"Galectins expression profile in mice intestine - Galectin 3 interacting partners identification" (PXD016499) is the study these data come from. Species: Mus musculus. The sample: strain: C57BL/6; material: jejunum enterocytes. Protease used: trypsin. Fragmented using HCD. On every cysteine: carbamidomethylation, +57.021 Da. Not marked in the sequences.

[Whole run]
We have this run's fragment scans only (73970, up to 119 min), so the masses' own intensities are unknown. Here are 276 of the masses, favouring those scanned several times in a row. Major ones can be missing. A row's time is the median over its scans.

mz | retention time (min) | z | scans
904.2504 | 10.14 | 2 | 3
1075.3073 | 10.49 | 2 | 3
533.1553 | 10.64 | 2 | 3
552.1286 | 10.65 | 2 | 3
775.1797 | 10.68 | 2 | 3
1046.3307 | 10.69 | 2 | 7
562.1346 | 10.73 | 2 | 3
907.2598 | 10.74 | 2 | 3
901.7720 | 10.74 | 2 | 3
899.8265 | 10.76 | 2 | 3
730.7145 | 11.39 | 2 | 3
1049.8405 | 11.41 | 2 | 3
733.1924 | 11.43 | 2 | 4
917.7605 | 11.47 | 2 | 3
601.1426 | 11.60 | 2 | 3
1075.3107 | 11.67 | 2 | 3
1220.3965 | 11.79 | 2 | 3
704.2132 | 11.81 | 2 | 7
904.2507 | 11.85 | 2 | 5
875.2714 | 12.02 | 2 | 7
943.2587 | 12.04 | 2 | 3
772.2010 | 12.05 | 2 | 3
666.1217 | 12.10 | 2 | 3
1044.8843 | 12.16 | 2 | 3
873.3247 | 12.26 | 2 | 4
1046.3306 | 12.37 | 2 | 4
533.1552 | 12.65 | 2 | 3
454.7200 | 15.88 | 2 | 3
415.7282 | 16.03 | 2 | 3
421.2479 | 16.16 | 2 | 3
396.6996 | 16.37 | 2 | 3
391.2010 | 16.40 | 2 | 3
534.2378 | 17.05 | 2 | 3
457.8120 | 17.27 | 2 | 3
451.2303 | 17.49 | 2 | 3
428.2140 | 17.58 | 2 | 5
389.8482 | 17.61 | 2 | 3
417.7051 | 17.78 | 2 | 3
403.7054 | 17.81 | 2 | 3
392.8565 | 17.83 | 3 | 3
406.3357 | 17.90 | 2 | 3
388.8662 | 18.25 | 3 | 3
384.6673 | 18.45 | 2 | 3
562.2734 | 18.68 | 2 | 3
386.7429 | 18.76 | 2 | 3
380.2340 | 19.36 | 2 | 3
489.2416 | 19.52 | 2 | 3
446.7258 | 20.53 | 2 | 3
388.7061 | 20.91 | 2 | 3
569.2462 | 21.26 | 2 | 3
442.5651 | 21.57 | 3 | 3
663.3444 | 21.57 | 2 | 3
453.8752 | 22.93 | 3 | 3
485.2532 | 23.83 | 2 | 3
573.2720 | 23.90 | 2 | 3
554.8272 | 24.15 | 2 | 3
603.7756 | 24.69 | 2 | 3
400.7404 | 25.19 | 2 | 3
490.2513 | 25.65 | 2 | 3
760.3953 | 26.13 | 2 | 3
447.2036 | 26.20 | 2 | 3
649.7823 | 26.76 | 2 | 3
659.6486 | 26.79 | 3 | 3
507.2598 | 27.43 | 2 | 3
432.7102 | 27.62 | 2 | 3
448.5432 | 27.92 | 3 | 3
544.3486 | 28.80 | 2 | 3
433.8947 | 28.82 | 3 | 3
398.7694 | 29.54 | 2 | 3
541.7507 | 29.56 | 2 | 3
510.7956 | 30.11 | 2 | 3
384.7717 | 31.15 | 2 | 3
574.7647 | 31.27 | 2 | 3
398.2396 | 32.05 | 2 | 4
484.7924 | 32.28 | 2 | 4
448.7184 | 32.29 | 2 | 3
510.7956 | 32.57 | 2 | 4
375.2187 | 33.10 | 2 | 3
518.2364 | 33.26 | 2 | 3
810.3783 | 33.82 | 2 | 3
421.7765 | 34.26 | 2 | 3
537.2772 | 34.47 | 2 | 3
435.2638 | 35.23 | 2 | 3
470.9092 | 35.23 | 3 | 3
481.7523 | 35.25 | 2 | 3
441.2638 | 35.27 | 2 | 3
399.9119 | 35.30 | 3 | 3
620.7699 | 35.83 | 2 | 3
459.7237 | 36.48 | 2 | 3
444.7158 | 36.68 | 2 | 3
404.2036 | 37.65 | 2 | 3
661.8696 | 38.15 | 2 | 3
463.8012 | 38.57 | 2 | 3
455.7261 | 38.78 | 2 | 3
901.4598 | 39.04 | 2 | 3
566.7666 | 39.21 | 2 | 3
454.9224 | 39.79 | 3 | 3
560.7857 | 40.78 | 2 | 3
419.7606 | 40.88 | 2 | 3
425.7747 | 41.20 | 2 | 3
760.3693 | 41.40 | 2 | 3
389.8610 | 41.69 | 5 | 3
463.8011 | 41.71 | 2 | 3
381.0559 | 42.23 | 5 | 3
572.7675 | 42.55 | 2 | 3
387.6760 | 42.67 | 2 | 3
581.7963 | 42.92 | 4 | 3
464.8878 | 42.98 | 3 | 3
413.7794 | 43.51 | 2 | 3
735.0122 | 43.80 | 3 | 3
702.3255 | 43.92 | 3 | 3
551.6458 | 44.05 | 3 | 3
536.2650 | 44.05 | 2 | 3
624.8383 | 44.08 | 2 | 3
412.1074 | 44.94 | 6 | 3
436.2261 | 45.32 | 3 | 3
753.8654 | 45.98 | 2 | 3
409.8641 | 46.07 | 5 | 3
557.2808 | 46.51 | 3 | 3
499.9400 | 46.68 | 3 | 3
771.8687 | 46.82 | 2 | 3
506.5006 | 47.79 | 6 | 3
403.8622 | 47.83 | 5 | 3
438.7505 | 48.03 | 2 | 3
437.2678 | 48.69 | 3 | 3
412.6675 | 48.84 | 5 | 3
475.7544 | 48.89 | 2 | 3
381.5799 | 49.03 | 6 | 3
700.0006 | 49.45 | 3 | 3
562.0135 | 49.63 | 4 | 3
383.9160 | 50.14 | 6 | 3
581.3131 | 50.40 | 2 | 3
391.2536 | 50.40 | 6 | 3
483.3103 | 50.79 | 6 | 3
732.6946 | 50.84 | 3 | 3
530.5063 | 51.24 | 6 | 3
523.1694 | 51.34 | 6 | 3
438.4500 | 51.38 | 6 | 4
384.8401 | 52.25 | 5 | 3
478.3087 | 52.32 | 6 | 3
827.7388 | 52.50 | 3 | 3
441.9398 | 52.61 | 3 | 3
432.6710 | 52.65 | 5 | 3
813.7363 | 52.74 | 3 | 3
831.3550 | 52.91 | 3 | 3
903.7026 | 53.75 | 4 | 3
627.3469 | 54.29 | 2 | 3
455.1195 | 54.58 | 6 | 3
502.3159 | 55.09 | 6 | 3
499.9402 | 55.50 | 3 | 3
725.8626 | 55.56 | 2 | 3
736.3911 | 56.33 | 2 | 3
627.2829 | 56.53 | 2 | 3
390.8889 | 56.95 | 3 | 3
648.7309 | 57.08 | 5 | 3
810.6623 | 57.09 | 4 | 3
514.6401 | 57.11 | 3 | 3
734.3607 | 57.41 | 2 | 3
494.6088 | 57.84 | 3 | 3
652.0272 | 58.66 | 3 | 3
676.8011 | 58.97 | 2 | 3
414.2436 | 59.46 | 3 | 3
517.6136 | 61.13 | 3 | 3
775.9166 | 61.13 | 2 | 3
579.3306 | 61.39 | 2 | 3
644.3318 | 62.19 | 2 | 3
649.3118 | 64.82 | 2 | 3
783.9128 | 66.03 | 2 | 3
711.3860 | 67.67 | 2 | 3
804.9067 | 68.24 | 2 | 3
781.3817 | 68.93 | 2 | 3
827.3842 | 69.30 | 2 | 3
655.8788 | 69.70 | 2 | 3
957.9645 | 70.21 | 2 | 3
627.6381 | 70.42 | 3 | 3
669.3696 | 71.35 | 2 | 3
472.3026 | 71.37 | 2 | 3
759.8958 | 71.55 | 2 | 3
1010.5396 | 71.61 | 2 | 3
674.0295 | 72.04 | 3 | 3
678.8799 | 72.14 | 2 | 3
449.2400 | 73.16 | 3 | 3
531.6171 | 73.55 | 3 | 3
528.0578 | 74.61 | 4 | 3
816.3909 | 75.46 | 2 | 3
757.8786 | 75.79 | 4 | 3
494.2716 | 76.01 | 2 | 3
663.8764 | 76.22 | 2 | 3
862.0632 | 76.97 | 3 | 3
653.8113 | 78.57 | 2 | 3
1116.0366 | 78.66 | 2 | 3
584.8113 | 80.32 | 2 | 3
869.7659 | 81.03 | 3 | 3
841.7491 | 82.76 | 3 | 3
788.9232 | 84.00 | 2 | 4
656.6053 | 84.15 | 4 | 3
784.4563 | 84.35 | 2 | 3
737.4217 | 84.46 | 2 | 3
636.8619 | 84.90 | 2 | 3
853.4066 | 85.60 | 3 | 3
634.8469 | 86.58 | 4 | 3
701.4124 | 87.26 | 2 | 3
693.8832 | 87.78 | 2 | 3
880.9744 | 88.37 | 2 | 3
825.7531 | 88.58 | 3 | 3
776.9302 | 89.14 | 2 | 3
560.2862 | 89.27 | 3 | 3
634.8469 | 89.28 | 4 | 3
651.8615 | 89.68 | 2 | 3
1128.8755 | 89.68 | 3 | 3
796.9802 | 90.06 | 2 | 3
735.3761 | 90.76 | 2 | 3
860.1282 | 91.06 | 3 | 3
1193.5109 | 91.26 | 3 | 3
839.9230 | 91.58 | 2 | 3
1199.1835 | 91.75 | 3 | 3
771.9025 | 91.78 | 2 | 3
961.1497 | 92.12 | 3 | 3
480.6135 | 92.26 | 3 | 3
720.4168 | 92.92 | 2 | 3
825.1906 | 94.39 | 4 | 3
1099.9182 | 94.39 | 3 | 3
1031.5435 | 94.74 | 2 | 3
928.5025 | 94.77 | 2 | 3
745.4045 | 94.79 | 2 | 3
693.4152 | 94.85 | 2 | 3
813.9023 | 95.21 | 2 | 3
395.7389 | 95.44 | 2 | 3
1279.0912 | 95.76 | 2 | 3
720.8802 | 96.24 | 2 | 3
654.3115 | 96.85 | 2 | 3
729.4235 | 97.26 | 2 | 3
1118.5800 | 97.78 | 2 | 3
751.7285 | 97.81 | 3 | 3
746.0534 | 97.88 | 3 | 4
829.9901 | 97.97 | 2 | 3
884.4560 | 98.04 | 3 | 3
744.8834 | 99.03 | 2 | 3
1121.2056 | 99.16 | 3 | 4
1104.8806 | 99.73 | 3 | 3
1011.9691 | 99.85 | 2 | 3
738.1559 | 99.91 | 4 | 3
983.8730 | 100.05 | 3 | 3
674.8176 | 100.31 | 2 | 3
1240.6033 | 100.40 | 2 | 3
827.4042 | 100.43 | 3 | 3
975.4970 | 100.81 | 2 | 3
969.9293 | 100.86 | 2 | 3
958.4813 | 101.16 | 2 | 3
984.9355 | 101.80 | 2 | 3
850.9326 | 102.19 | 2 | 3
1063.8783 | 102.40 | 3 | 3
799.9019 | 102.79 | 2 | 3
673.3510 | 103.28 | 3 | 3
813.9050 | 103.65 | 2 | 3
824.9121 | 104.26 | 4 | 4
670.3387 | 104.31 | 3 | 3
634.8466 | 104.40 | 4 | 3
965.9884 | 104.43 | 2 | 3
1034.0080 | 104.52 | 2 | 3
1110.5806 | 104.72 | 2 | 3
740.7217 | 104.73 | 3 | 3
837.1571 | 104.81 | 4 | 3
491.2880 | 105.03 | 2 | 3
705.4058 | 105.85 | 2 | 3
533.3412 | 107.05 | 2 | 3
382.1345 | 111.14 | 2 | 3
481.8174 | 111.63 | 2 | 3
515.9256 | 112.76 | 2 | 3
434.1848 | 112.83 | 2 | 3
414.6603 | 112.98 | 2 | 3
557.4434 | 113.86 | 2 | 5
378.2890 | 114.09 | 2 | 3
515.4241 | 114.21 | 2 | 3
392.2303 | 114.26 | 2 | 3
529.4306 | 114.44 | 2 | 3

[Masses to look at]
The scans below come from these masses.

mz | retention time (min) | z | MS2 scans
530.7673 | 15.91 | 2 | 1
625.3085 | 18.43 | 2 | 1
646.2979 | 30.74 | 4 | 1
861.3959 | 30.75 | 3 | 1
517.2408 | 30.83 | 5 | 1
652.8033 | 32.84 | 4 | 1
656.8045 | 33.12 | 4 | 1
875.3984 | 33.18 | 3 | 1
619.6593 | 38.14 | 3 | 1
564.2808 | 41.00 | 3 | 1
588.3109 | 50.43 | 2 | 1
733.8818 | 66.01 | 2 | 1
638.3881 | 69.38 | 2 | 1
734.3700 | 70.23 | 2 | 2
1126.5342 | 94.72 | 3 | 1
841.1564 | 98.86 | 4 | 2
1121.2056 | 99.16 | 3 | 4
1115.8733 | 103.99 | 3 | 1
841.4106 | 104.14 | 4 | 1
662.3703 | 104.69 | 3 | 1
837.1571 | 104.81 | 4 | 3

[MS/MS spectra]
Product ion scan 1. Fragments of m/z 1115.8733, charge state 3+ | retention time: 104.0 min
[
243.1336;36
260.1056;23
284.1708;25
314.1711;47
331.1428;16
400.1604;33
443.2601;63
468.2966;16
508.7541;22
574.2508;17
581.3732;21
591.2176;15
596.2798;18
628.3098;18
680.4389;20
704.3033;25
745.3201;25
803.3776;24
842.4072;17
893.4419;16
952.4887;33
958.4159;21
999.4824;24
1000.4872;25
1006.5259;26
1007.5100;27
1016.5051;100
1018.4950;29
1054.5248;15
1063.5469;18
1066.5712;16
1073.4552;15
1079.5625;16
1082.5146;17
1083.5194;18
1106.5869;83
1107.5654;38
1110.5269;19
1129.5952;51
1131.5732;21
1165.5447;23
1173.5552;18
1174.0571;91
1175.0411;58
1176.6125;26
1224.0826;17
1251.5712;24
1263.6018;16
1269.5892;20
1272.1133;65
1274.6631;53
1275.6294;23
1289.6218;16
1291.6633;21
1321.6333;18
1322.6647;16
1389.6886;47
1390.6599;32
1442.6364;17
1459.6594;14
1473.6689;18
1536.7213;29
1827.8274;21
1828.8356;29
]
Potential peptides:
1) IEAMQMVPVPSSTFGSFFDGDCYVVLAIHK, probability 0.90
Identified fragments: 284.1708: y_2 | 468.2966: y_4 | 581.3732: y_5 | 680.4389: y_6 | 1274.6631: y_11 | 1389.6886: y_12 | 1536.7213: y_13 | 842.4072: y_14^2 | 1174.0571: y_21^2 | 1272.1133: y_23^2 | 1321.6333: y_24^2 | 243.1336: b_2 | 314.1711: b_3 | 704.3033: b_6 | 803.3776: b_7 | 999.4824: b_9 | 1165.5447: y_21-17^2 | 1263.6018: y_23-17^2 | 331.1428: AMQ internal | 1000.4872: b_9+i

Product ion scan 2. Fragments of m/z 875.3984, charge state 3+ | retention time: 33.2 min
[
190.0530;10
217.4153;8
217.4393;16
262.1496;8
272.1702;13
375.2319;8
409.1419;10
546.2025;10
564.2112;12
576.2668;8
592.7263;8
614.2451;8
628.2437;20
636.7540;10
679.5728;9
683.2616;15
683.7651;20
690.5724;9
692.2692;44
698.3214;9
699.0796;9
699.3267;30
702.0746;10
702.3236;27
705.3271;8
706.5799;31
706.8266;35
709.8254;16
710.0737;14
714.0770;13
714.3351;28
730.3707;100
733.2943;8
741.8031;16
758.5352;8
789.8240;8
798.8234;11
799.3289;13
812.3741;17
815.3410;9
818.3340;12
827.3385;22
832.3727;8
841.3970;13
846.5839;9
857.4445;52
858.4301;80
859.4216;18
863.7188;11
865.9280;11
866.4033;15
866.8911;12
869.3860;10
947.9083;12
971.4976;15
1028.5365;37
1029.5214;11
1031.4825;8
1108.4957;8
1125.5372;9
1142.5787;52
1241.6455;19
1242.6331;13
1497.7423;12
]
Potential peptides:
1) (+42.01)-DNHHQGSHGDGAQVNGIQPEEISR, probability 0.60
2) none of these, probability 0.40
Identified fragments: 262.1496: y_2 | 375.2319: y_3 | 730.3707: y_6 | 858.4301: y_7 | 971.4976: y_8 | 1028.5365: y_9 | 1142.5787: y_10 | 1241.6455: y_11 | 1497.7423: y_14 | 409.1419: b_3 | 546.2025: b_4 | 564.2112: b_10^2 | 592.7263: b_11^2 | 628.2437: b_12^2 | 692.2692: b_13^2 | 741.8031: b_14^2 | 798.8234: b_15^2 | 827.3385: b_16^2 | 947.9083: b_18^2 | 841.3970: y_7-17 | 1125.5372: y_10-17 | 1031.4825: y_20-17^2 | 683.2616: b_13-18^2 | 683.7651: b_13-17^2 | 733.2943: b_14-17^2 | 789.8240: b_15-18^2 | 818.3340: b_16-18^2 | 869.3860: p-18^3 | 799.3289: b_15^2+i

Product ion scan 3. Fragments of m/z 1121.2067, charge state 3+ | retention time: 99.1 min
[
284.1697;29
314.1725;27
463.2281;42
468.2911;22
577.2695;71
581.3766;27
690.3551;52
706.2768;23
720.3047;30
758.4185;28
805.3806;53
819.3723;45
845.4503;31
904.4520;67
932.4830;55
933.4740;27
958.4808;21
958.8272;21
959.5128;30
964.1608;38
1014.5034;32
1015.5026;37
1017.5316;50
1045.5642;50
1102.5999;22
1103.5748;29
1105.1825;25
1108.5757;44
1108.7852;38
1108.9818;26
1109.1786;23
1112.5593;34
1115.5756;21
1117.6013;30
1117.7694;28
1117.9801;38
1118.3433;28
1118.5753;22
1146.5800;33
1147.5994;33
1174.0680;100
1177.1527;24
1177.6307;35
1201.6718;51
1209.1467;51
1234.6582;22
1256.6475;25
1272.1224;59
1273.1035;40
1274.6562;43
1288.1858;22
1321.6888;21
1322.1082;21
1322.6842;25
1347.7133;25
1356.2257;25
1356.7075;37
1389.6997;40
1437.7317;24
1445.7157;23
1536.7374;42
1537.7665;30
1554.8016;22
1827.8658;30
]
Compared with scan 1, this peptide measures about 16.00 Da heavier. The peaks in common include that scan's y_2, y_4, y_5, y_11, y_12, y_13, y_21^2 and y_23^2. Shifted by that mass: that scan's b_6 to 720.3047, b_7 to 819.3723, b_9 to 1015.5026.
Potential peptides:
1) IEAMQM(+15.99)VPVPSSTFGSFFDGDCYVVLAIHK, probability 0.60
2) IEAM(+15.99)QMVPVPSSTFGSFFDGDCYVVLAIHK, probability 0.30
Identified fragments for the first candidate: 284.1697: y_2 | 468.2911: y_4 | 581.3766: y_5 | 1102.5999: y_9 | 1274.6562: y_11 | 1389.6997: y_12 | 1536.7374: y_13 | 1827.8658: y_16 | 1174.0680: y_21^2 | 1272.1224: y_23^2 | 314.1725: b_3 | 720.3047: b_6 | 819.3723: b_7 | 1015.5026: b_9 | 1112.5593: b_10 | 1256.6475: y_11-18

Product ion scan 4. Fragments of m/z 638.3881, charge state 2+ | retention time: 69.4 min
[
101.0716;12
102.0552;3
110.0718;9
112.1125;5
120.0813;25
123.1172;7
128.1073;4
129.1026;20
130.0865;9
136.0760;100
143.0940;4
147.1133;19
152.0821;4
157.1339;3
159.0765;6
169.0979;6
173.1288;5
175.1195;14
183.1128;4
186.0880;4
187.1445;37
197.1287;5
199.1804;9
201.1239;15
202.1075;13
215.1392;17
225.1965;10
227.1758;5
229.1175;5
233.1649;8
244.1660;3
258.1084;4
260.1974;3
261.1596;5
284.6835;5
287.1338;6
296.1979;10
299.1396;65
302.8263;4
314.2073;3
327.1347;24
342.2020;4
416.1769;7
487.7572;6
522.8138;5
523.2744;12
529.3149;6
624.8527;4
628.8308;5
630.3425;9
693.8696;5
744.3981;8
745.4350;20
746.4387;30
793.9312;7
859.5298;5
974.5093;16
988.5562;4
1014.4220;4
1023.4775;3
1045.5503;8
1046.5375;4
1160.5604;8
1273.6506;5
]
Potential peptides:
1) TIQGLIDFIKK, probability 0.60
2) none of these, probability 0.40
Identified fragments: 147.1133: y_1 | 215.1392: b_2 | 129.1026: y_1-18 | 130.0865: y_1-17 | 746.4387: y_6-17 | 859.5298: y_7-17 | 522.8138: y_9-17^2 | 197.1287: b_2-18 | 187.1445: a_2 | 342.2020: LID internal | 101.0716: imm. Q | 120.0813: imm. F

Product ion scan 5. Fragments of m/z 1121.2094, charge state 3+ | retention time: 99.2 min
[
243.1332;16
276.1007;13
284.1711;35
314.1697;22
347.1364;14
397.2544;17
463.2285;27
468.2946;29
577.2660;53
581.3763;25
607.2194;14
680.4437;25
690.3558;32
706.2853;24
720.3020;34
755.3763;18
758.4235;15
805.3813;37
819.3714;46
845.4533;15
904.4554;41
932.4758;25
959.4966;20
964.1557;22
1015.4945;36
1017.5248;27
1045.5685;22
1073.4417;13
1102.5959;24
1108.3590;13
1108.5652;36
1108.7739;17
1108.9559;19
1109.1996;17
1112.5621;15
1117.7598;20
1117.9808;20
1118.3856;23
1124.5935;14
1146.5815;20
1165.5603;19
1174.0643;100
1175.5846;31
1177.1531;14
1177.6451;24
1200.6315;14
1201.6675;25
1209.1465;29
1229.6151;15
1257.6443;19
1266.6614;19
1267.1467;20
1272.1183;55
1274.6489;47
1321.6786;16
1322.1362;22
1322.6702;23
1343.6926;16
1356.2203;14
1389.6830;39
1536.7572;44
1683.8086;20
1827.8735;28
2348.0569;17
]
Against scan 1, this peptide measures about 16.01 Da heavier. The peaks in common include that scan's y_2, y_4, y_5, y_6, y_11, y_12, y_21^2 and y_23^2. Moved by the same mass: scan 1's b_6 to 720.3020, b_7 to 819.3714, b_9 to 1015.4945.
Potential peptides:
1) IEAMQM(+15.99)VPVPSSTFGSFFDGDCYVVLAIHK, probability 0.65
2) IEAM(+15.99)QMVPVPSSTFGSFFDGDCYVVLAIHK, probability 0.25
Identified fragments for the first candidate: 284.1711: y_2 | 397.2544: y_3 | 468.2946: y_4 | 581.3763: y_5 | 680.4437: y_6 | 1102.5959: y_9 | 1274.6489: y_11 | 1389.6830: y_12 | 1536.7572: y_13 | 1683.8086: y_14 | 1827.8735: y_16 | 1174.0643: y_21^2 | 1272.1183: y_23^2 | 243.1332: b_2 | 314.1697: b_3 | 720.3020: b_6 | 819.3714: b_7 | 1015.4945: b_9 | 1112.5621: b_10 | 1257.6443: y_11-17 | 755.3763: b_7-64 | 276.1007: QM(+15.99) internal

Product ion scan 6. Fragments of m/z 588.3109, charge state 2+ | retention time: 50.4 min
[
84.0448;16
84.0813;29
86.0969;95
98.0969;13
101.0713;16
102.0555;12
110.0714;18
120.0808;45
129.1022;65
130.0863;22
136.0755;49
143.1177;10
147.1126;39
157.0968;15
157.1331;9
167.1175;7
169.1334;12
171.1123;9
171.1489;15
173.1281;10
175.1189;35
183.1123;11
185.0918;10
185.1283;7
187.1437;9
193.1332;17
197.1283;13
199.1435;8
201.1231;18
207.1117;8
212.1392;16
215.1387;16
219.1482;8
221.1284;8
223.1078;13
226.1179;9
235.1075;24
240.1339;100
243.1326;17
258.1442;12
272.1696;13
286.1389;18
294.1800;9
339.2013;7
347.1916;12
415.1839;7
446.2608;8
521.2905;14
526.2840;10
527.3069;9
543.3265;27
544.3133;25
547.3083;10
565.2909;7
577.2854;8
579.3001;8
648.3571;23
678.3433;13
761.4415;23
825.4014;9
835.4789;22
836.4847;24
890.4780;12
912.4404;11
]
Potential peptides:
1) GDLELTTVAEK, probability 0.99
Identified fragments: 147.1126: y_1 | 347.1916: y_3 | 446.2608: y_4 | 547.3083: y_5 | 648.3571: y_6 | 761.4415: y_7 | 890.4780: y_8 | 286.1389: b_3 | 415.1839: b_4 | 129.1022: y_1-18 | 130.0863: y_1-17 | 258.1442: a_3 | 579.3001: p-18^2 | 84.0448: imm. E-18 | 84.0813: imm. K-17 | 86.0969: imm. L/I | 102.0555: imm. E

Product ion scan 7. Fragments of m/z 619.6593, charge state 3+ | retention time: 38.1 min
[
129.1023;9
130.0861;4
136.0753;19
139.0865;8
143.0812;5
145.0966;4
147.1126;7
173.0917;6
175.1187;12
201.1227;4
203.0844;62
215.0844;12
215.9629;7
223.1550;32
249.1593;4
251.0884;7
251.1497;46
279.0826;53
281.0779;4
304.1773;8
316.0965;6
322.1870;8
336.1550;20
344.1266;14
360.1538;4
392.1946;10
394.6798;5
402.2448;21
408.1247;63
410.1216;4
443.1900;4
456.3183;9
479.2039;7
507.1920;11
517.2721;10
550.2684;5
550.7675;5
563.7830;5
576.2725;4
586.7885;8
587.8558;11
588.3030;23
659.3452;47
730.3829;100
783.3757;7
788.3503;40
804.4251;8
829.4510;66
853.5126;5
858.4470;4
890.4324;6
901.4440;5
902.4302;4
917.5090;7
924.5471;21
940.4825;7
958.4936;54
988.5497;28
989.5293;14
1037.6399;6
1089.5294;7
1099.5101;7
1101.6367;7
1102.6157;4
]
Potential peptides: none found
Seems to contain ions of: M(+15.99)MEVAAADVQR (2+, m/z 618.79): 175.1187: y_1 | 279.0826: b_2 | 402.2448: y_3 | 408.1247: b_3 | 507.1920: b_4 | 517.2721: y_4 | 659.3452: y_6 | 730.3829: y_7 | 829.4510: y_8 | 958.4936: y_9 | 1089.5294: y_10

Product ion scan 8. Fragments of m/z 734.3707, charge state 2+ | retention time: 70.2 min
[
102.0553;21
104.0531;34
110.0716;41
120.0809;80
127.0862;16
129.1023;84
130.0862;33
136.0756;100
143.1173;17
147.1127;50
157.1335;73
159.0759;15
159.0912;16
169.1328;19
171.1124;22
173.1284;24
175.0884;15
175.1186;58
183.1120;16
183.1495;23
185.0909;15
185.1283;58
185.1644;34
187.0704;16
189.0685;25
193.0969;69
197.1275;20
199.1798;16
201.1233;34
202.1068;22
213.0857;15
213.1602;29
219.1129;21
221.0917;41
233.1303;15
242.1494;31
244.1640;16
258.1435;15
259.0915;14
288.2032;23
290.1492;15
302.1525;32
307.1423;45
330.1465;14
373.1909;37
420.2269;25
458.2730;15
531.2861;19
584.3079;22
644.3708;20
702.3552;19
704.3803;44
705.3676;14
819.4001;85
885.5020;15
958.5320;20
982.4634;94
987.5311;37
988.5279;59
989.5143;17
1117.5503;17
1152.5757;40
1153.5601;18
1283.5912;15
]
Potential peptides:
1) ALMGLYN(+0.98)GQVLCK, probability 0.99
Identified fragments: 147.1127: y_1 | 307.1423: y_2 | 420.2269: y_3 | 704.3803: y_6 | 819.4001: y_7 | 982.4634: y_8 | 1152.5757: y_10 | 1283.5912: y_11 | 185.1283: b_2 | 373.1909: b_4 | 129.1023: y_1-18 | 130.0862: y_1-17 | 157.1335: a_2 | 302.1525: LMG internal | 104.0531: imm. M | 136.0756: imm. Y

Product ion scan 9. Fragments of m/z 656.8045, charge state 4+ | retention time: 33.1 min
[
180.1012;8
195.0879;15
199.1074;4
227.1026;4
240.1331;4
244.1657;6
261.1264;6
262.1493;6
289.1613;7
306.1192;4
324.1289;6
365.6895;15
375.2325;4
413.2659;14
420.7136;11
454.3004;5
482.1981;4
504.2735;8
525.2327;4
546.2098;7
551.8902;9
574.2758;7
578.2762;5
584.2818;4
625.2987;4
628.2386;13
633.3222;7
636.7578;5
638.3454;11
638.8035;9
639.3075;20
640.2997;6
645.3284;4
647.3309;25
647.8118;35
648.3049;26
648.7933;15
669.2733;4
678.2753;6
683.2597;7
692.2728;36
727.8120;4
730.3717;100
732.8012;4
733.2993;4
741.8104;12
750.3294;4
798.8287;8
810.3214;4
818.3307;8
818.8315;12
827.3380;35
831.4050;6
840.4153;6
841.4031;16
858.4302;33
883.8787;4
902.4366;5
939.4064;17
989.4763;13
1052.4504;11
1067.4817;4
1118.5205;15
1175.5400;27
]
Potential peptides:
1) (+42.01)-DNHHQGSHGDGAQVNGIQPEEISR, probability 0.50
2) none of these, probability 0.50
Identified fragments: 262.1493: y_2 | 375.2325: y_3 | 504.2735: y_4 | 633.3222: y_5 | 730.3717: y_6 | 365.6895: y_6^2 | 858.4302: y_7 | 546.2098: b_4 | 818.3307: b_7 | 628.2386: b_12^2 | 692.2728: b_13^2 | 741.8104: b_14^2 | 798.8287: b_15^2 | 827.3380: b_16^2 | 551.8902: b_16^3 | 883.8787: b_17^2 | 840.4153: y_7-18 | 841.4031: y_7-17 | 420.7136: y_7-18^2 | 683.2597: b_13-18^2 | 732.8012: b_14-18^2 | 733.2993: b_14-17^2 | 818.8315: b_16-17^2 | 939.4064: b_18-17^2 | 1052.4504: b_20-17^2 | 195.0879: HG internal | 199.1074: PE-28 internal | 227.1026: PE internal

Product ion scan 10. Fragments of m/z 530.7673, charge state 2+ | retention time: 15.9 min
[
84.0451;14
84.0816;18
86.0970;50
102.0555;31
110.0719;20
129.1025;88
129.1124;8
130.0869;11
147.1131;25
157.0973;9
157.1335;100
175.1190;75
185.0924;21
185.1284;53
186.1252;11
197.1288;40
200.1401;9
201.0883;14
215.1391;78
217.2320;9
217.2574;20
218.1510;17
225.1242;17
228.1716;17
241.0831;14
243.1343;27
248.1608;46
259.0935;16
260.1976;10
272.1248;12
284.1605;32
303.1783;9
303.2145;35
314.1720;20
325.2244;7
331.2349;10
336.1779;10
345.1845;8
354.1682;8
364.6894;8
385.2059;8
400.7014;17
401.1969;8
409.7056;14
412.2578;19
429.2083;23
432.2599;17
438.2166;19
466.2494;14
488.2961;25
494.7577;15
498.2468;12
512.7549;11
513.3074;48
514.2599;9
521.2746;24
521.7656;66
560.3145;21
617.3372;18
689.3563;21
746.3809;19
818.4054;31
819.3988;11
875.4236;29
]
Potential peptides:
1) ELEEQEKR, probability 0.99
Identified fragments: 175.1190: y_1 | 303.2145: y_2 | 432.2599: y_3 | 560.3145: y_4 | 689.3563: y_5 | 345.1845: y_5^2 | 818.4054: y_6 | 409.7056: y_6^2 | 466.2494: y_7^2 | 243.1343: b_2 | 336.1779: y_5-18^2 | 400.7014: y_6-18^2 | 401.1969: y_6-17^2 | 225.1242: b_2-18 | 354.1682: b_3-18 | 102.0555: a_1 | 215.1391: a_2 | 521.7656: p-18^2 | 84.0451: imm. E-18 | 84.0816: imm. K-17 | 86.0970: imm. L/I | 129.1124: imm. R

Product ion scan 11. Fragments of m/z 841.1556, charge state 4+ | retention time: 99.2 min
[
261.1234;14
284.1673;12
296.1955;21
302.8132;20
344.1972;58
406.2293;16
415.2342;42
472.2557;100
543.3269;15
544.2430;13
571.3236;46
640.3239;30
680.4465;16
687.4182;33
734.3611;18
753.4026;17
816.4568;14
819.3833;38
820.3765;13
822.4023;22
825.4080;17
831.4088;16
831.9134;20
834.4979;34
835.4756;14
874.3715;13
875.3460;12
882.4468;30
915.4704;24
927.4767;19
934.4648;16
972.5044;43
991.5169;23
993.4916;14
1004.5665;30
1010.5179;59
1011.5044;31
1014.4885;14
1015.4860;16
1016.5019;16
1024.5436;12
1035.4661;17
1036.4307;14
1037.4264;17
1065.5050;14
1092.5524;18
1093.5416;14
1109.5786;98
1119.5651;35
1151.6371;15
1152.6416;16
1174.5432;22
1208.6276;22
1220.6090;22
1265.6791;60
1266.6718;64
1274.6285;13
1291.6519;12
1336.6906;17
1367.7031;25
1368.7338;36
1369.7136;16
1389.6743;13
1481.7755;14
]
Potential peptides:
1) IEAMQM(+15.99)VPVPSSTFGSFFDGDCYVVLAIHK, probability 0.30
2) IEAM(+15.99)QMVPVPSSTFGSFFDGDCYVVLAIHK, probability 0.30
3) none of these, probability 0.40
Identified fragments for the first candidate: 284.1673: y_2 | 680.4465: y_6 | 1274.6285: y_11 | 1389.6743: y_12 | 819.3833: b_7 | 1015.4860: b_9

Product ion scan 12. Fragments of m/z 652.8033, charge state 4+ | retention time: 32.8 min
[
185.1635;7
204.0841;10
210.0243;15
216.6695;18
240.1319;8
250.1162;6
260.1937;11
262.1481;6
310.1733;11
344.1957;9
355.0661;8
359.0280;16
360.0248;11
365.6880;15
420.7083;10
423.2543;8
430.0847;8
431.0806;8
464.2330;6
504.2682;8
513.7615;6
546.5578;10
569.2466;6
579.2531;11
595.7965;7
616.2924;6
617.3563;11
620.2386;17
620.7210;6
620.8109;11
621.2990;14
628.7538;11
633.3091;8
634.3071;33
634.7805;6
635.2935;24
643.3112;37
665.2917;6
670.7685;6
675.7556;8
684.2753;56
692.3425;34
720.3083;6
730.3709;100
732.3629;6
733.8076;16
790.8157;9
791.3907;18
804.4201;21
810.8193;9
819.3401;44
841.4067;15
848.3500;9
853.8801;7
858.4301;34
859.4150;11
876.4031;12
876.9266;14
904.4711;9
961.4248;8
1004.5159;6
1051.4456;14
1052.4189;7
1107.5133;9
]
Potential peptides: not identified

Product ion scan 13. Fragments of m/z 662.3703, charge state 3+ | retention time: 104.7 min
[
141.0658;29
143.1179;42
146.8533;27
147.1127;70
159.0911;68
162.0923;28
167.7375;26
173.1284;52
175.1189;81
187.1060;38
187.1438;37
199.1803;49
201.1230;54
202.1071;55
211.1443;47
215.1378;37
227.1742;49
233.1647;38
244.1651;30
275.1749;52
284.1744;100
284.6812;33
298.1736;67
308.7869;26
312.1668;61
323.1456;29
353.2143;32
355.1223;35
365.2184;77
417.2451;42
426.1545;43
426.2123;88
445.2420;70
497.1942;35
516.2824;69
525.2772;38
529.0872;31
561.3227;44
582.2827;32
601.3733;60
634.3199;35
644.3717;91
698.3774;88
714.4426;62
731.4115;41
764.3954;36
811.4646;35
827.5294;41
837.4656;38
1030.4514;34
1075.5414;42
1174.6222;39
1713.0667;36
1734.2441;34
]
Potential peptides:
1) (+26.02)-VWNVHSVLNVLHSLVDK, probability 0.40
2) none of these, probability 0.60
Identified fragments: 147.1127: y_1 | 561.3227: y_5 | 698.3774: y_6 | 811.4646: y_7 | 837.4656: y_15^2 | 312.1668: b_2 | 426.2123: b_3 | 525.2772: b_4 | 1174.6222: b_10 | 644.3717: b_11^2 | 284.1744: a_2 | 159.0911: imm. W

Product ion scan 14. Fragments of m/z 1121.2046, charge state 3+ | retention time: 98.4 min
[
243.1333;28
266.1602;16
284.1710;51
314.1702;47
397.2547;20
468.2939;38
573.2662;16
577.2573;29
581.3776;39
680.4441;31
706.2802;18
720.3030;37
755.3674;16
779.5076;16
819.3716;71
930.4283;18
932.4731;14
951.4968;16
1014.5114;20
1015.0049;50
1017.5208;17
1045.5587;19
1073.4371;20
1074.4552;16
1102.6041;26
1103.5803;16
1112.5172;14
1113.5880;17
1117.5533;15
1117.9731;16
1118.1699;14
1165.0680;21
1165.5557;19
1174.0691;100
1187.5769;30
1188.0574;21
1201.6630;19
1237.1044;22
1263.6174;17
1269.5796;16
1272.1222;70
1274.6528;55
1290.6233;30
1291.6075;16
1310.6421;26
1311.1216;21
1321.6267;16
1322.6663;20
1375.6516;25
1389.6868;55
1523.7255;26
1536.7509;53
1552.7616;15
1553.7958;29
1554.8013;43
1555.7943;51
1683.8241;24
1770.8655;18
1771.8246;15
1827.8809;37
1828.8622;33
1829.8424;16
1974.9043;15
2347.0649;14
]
Against scan 1, the neutral mass is about 15.99 Da heavier. The peaks in common include scan 1's y_5, y_6, y_11, y_12, y_13, y_21^2, y_23^2 and y_24^2. Moved by the same mass: that scan's b_6 to 720.3030, b_7 to 819.3716.
Potential peptides:
1) IEAMQM(+15.99)VPVPSSTFGSFFDGDCYVVLAIHK, probability 0.95
Identified fragments: 284.1710: y_2 | 397.2547: y_3 | 468.2939: y_4 | 581.3776: y_5 | 680.4441: y_6 | 779.5076: y_7 | 1102.6041: y_9 | 1274.6528: y_11 | 1389.6868: y_12 | 1536.7509: y_13 | 1683.8241: y_14 | 1770.8655: y_15 | 1827.8809: y_16 | 1974.9043: y_17 | 2347.0649: y_21 | 1174.0691: y_21^2 | 1272.1222: y_23^2 | 1321.6267: y_24^2 | 243.1333: b_2 | 314.1702: b_3 | 573.2662: b_5 | 720.3030: b_6 | 819.3716: b_7 | 266.1602: y_2-18 | 1165.0680: y_21-18^2 | 1165.5557: y_21-17^2 | 1263.6174: y_23-17^2 | 951.4968: b_9-64 | 1269.5796: b_12-17 | 577.2573: PSSTFG internal

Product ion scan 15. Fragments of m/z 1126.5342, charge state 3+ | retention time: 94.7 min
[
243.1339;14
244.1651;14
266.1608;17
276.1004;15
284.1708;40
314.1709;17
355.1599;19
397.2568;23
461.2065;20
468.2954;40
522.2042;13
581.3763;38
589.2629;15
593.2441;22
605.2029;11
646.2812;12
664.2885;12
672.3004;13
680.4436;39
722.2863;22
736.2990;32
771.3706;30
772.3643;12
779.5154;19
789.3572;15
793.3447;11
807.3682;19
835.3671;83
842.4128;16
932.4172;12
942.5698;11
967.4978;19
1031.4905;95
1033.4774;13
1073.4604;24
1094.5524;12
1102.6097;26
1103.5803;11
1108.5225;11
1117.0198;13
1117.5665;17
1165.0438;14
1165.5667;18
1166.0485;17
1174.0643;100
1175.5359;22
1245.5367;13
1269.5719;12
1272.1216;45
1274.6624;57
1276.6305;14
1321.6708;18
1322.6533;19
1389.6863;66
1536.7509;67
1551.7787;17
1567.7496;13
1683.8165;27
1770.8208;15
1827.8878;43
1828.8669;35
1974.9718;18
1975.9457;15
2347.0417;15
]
Relative to scan 14, the neutral mass is about 15.99 Da heavier. The peaks in common include scan 14's y_9, y_11, y_12, y_13, y_14, y_16, y_21^2 and y_23^2. Shifted by that mass: scan 14's b_5 to 589.2629, b_6 to 736.2990, b_7 to 835.3671.
Potential peptides:
1) IEAM(+15.99)QM(+15.99)VPVPSSTFGSFFDGDCYVVLAIHK, probability 0.99
Identified fragments: 284.1708: y_2 | 397.2568: y_3 | 468.2954: y_4 | 581.3763: y_5 | 680.4436: y_6 | 779.5154: y_7 | 942.5698: y_8 | 1102.6097: y_9 | 1274.6624: y_11 | 1389.6863: y_12 | 1536.7509: y_13 | 1683.8165: y_14 | 842.4128: y_14^2 | 1827.8878: y_16 | 1974.9718: y_17 | 1174.0643: y_21^2 | 1272.1216: y_23^2 | 1321.6708: y_24^2 | 243.1339: b_2 | 314.1709: b_3 | 461.2065: b_4 | 589.2629: b_5 | 736.2990: b_6 | 835.3671: b_7 | 932.4172: b_8 | 1031.4905: b_9 | 266.1608: y_2-18 | 1117.0198: y_20-17^2 | 1165.0438: y_21-18^2 | 672.3004: b_6-64 | 771.3706: b_7-64 | 967.4978: b_9-64 | 807.3682: a_7 | 276.1004: M(+15.99)Q internal | 522.2042: M(+15.99)QM(+15.99)V internal

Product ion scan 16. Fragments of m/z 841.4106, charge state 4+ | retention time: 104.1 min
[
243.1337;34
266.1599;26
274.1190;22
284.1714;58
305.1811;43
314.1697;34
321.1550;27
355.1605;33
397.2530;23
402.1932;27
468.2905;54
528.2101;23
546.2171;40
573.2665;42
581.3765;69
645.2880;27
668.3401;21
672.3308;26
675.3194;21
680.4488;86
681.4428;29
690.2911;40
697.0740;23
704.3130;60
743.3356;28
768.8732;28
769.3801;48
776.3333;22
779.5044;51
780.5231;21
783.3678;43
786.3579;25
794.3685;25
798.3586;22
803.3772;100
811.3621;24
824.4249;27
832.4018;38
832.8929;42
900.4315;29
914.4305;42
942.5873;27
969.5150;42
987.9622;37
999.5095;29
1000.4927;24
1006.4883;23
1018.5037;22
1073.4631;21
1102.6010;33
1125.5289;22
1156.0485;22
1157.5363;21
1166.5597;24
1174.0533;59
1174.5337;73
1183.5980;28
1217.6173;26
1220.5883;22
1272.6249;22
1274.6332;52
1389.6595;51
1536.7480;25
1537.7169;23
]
Potential peptides:
1) IEAMQMVP(+15.99)VPSSTFGSFFDGDCYVVLAIHK with an M+1 precursor, probability 0.60
2) IEAMQMVPVP(+15.99)SSTFGSFFDGDCYVVLAIHK with an M+1 precursor, probability 0.30
Identified fragments for the first candidate: 284.1714: y_2 | 397.2530: y_3 | 468.2905: y_4 | 581.3765: y_5 | 680.4488: y_6 | 779.5044: y_7 | 942.5873: y_8 | 1102.6010: y_9 | 1217.6173: y_10 | 1274.6332: y_11 | 1389.6595: y_12 | 1536.7480: y_13 | 768.8732: y_13^2 | 914.4305: y_16^2 | 987.9622: y_17^2 | 1125.5289: y_20^2 | 1174.0533: y_21^2 | 243.1337: b_2 | 314.1697: b_3 | 573.2665: b_5 | 704.3130: b_6 | 803.3772: b_7 | 266.1599: y_2-18 | 786.3579: b_7-17 | 769.3801: y_13^2+i

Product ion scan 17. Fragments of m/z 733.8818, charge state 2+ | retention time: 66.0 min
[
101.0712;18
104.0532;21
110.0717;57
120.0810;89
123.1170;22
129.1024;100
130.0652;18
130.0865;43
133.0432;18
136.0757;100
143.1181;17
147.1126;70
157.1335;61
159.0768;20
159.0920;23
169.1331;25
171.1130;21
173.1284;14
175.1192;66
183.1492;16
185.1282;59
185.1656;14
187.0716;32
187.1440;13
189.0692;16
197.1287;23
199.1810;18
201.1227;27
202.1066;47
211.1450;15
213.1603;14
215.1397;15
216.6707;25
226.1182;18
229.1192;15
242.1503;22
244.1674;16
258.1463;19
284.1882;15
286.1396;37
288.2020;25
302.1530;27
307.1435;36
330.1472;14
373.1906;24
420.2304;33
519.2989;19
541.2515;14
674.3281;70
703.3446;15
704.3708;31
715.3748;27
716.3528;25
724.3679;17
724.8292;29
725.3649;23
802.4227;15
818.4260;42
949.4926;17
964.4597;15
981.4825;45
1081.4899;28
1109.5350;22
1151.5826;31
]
Against scan 8, the neutral mass is about 0.98 Da lighter. The peaks in common include that scan's b_2, b_4, y_1, y_2, y_3 and y_6. Shifted by that mass: scan 8's y_7 to 818.4260, y_8 to 981.4825, y_10 to 1151.5826.
Potential peptides:
1) ALMGLYNGQVLCK, probability 0.99
Identified fragments: 147.1126: y_1 | 307.1435: y_2 | 420.2304: y_3 | 519.2989: y_4 | 704.3708: y_6 | 818.4260: y_7 | 981.4825: y_8 | 1151.5826: y_10 | 185.1282: b_2 | 373.1906: b_4 | 129.1024: y_1-18 | 130.0865: y_1-17 | 964.4597: y_8-17 | 157.1335: a_2 | 725.3649: p-17^2 | 302.1530: LMG internal | 101.0712: imm. Q | 104.0532: imm. M | 133.0432: imm. C(cam) | 136.0757: imm. Y

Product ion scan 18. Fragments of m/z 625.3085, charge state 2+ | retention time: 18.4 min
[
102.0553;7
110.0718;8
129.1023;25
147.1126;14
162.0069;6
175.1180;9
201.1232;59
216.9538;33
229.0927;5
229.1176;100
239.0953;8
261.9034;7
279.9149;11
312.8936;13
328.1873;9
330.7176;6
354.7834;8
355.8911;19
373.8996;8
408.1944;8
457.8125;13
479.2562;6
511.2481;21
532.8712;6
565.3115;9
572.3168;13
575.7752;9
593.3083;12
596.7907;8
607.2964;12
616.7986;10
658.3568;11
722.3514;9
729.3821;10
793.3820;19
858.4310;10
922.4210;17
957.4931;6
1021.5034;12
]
Potential peptides:
1) VEVEAGKENM(+15.99)K, probability 0.99
Identified fragments: 147.1126: y_1 | 408.1944: y_3 | 722.3514: y_6 | 793.3820: y_7 | 922.4210: y_8 | 1021.5034: y_9 | 511.2481: y_9^2 | 575.7752: y_10^2 | 229.1176: b_2 | 328.1873: b_3 | 129.1023: y_1-18 | 658.3568: y_6-64 | 858.4310: y_8-64 | 479.2562: y_9-64^2 | 201.1232: a_2 | 593.3083: p-64^2 | 616.7986: p-17^2 | 102.0553: imm. E

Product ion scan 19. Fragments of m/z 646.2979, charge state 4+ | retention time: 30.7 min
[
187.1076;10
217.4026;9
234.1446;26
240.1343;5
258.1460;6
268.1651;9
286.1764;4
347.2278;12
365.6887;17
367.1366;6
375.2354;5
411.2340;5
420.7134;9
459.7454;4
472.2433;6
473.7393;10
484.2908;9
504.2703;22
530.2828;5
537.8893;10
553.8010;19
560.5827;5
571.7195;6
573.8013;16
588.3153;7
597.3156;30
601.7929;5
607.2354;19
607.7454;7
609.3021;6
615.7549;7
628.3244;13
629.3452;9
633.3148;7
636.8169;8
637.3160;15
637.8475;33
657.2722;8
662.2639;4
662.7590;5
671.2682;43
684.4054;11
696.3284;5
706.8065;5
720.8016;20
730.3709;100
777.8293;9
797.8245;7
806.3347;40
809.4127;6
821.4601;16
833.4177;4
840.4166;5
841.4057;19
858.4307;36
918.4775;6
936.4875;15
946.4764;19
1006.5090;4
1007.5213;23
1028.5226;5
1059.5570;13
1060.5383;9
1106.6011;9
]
Potential peptides:
1) DNHHQGSHGDGAQVNGIQPEEISR, probability 0.99
Identified fragments: 375.2354: y_3 | 504.2703: y_4 | 633.3148: y_5 | 730.3709: y_6 | 365.6887: y_6^2 | 858.4307: y_7 | 1028.5226: y_9 | 367.1366: b_3 | 571.7195: b_11^2 | 607.2354: b_12^2 | 671.2682: b_13^2 | 720.8016: b_14^2 | 777.8293: b_15^2 | 806.3347: b_16^2 | 537.8893: b_16^3 | 840.4166: y_7-18 | 841.4057: y_7-17 | 420.7134: y_7-18^2 | 662.2639: b_13-18^2 | 662.7590: b_13-17^2 | 797.8245: b_16-17^2
Likely co-fragmented peptide: VSVADHSLHLSK (2+, m/z 646.85): 187.1076: b_2 | 234.1446: y_2 | 286.1764: b_3 | 347.2278: y_3 | 684.4054: y_6 | 696.3284: b_7 | 809.4127: b_8 | 821.4601: y_7 | 936.4875: y_8 | 946.4764: b_9 | 1007.5213: y_9 | 1059.5570: b_10

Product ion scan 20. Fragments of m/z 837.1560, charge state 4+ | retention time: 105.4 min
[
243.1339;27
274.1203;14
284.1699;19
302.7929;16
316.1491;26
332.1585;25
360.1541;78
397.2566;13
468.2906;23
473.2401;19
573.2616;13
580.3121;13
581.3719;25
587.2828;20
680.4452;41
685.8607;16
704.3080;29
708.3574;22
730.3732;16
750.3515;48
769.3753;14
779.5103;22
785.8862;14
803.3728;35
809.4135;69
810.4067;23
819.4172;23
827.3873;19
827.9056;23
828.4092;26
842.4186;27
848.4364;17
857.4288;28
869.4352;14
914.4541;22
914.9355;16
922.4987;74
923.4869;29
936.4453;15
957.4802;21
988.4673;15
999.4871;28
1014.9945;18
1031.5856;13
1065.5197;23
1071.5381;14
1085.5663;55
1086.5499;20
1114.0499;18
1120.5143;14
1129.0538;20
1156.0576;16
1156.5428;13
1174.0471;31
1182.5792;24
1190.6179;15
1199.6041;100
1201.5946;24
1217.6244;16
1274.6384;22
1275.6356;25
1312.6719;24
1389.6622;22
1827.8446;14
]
The same neutral mass as scan 1, at another charge. Shared peaks include that scan's y_2, y_4, y_5, y_6, y_11, y_12, y_14^2 and y_21^2.
Potential peptides:
1) IEAMQMVPVPSSTFGSFFDGDCYVVLAIHK, probability 0.99
Identified fragments: 284.1699: y_2 | 397.2566: y_3 | 468.2906: y_4 | 581.3719: y_5 | 680.4452: y_6 | 779.5103: y_7 | 1217.6244: y_10 | 1274.6384: y_11 | 1389.6622: y_12 | 842.4186: y_14^2 | 1827.8446: y_16 | 914.4541: y_16^2 | 1174.0471: y_21^2 | 243.1339: b_2 | 573.2616: b_5 | 704.3080: b_6 | 803.3728: b_7 | 999.4871: b_9 | 1085.5663: y_9-17 | 1199.6041: y_10-18 | 1312.6719: y_24-18^2 | 1275.6356: y_11+i

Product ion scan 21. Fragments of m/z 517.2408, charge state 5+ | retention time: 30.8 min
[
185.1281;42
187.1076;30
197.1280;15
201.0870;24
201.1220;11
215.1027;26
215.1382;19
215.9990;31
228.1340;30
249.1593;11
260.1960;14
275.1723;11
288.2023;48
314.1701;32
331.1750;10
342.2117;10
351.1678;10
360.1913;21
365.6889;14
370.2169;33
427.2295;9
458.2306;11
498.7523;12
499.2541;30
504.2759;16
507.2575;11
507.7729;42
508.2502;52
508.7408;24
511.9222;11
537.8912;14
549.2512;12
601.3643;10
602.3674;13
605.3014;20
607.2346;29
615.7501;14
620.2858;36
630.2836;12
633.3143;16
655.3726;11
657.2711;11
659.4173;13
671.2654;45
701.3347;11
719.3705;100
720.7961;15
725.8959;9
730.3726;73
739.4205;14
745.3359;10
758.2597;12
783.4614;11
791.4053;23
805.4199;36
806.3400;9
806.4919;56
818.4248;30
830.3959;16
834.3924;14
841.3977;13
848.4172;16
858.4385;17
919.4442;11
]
The same neutral mass as scan 19, in a different charge state and at about the same time. The peaks in common include that scan's b_14^2, b_16^2, b_16^3, y_4, y_5, y_6, y_6^2 and y_7.
Potential peptides:
1) DNHHQGSHGDGAQVNGIQPEEISR, probability 0.90
Identified fragments: 504.2759: y_4 | 633.3143: y_5 | 730.3726: y_6 | 365.6889: y_6^2 | 858.4385: y_7 | 607.2346: b_12^2 | 671.2654: b_13^2 | 720.7961: b_14^2 | 806.3400: b_16^2 | 537.8912: b_16^3 | 841.3977: y_7-17

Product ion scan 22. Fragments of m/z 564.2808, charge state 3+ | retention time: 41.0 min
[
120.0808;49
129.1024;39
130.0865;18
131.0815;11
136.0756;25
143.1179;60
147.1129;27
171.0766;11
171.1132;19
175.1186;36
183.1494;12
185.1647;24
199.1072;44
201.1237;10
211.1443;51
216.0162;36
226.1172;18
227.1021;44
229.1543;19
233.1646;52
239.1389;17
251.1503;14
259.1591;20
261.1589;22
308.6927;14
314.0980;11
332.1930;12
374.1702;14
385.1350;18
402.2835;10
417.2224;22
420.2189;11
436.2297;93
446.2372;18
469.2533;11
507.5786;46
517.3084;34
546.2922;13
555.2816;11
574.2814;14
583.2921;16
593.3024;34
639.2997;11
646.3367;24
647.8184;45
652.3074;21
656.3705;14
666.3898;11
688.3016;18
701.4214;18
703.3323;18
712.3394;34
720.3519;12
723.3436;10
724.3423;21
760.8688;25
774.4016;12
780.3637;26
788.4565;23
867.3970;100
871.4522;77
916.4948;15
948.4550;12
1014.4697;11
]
Potential peptides:
1) GLPEFAQDLHNHGQK, probability 0.99
Identified fragments: 147.1129: y_1 | 332.1930: y_3 | 469.2533: y_4 | 583.2921: y_5 | 720.3519: y_6 | 417.2224: y_7^2 | 948.4550: y_8 | 574.2814: y_10^2 | 647.8184: y_11^2 | 712.3394: y_12^2 | 760.8688: y_13^2 | 507.5786: y_13^3 | 171.1132: b_2 | 129.1024: y_1-18 | 130.0865: y_1-17 | 703.3323: y_6-17 | 639.2997: y_11-17^2 | 143.1179: a_2 | 374.1702: PEF internal | 120.0808: imm. F

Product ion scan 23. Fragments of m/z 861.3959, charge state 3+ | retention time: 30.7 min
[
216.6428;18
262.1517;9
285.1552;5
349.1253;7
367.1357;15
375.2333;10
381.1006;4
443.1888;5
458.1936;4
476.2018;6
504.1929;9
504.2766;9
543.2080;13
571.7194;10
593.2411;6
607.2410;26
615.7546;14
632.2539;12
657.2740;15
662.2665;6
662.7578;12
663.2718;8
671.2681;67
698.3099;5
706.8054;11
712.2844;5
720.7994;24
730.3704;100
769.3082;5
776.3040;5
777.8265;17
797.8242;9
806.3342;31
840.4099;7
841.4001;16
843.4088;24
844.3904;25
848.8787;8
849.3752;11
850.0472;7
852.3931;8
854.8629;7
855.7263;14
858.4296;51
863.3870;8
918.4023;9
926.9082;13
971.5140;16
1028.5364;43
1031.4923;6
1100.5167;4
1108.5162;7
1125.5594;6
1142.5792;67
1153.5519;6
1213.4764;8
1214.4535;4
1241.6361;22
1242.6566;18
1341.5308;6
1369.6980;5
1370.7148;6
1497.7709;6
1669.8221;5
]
The same neutral mass as scan 21, at another charge and at about the same time. Shared peaks include scan 21's b_12^2, b_13^2, b_14^2, b_16^2, y_4, y_6 and y_7.
Potential peptides:
1) DNHHQGSHGDGAQVNGIQPEEISR, probability 0.99
Identified fragments: 262.1517: y_2 | 375.2333: y_3 | 504.2766: y_4 | 730.3704: y_6 | 858.4296: y_7 | 971.5140: y_8 | 1028.5364: y_9 | 1142.5792: y_10 | 1241.6361: y_11 | 1369.6980: y_12 | 1497.7709: y_14 | 1669.8221: y_16 | 1108.5162: y_21^2 | 367.1357: b_3 | 504.1929: b_4 | 632.2539: b_5 | 776.3040: b_7 | 543.2080: b_10^2 | 571.7194: b_11^2 | 1213.4764: b_12 | 607.2410: b_12^2 | 1341.5308: b_13 | 671.2681: b_13^2 | 720.7994: b_14^2 | 777.8265: b_15^2 | 806.3342: b_16^2 | 926.9082: b_18^2 | 840.4099: y_7-18 | 841.4001: y_7-17 | 1125.5594: y_10-17 | 1031.4923: y_20-17^2 | 349.1253: b_3-18 | 662.2665: b_13-18^2 | 662.7578: b_13-17^2 | 712.2844: b_14-17^2 | 769.3082: b_15-17^2 | 797.8242: b_16-17^2 | 918.4023: b_18-17^2 | 476.2018: a_4 | 855.7263: p-17^3 | 285.1552: NGI internal

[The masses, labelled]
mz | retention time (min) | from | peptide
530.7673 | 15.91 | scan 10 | ELEEQEKR
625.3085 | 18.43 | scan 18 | VEVEAGKENM(+15.99)K
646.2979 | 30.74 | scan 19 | DNHHQGSHGDGAQVNGIQPEEISR
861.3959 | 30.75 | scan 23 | DNHHQGSHGDGAQVNGIQPEEISR
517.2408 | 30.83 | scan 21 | DNHHQGSHGDGAQVNGIQPEEISR
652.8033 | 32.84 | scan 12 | unknown
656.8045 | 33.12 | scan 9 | (+42.01)-DNHHQGSHGDGAQVNGIQPEEISR (uncertain)
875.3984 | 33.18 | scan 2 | (+42.01)-DNHHQGSHGDGAQVNGIQPEEISR (uncertain)
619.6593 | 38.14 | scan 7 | unknown
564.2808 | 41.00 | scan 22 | GLPEFAQDLHNHGQK
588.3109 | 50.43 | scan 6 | GDLELTTVAEK
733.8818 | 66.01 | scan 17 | ALMGLYNGQVLCK
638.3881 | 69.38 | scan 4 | TIQGLIDFIKK (uncertain)
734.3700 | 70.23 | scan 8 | ALMGLYN(+0.98)GQVLCK
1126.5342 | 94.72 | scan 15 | IEAM(+15.99)QM(+15.99)VPVPSSTFGSFFDGDCYVVLAIHK
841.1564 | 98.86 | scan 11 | IEAMQM(+15.99)VPVPSSTFGSFFDGDCYVVLAIHK (only a guess)
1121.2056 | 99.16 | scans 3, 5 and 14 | IEAMQM(+15.99)VPVPSSTFGSFFDGDCYVVLAIHK
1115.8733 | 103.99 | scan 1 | IEAMQMVPVPSSTFGSFFDGDCYVVLAIHK
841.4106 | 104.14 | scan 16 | IEAMQMVP(+15.99)VPSSTFGSFFDGDCYVVLAIHK with an M+1 precursor (site uncertain)
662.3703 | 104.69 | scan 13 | (+26.02)-VWNVHSVLNVLHSLVDK (only a guess)
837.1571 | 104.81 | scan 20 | IEAMQMVPVPSSTFGSFFDGDCYVVLAIHK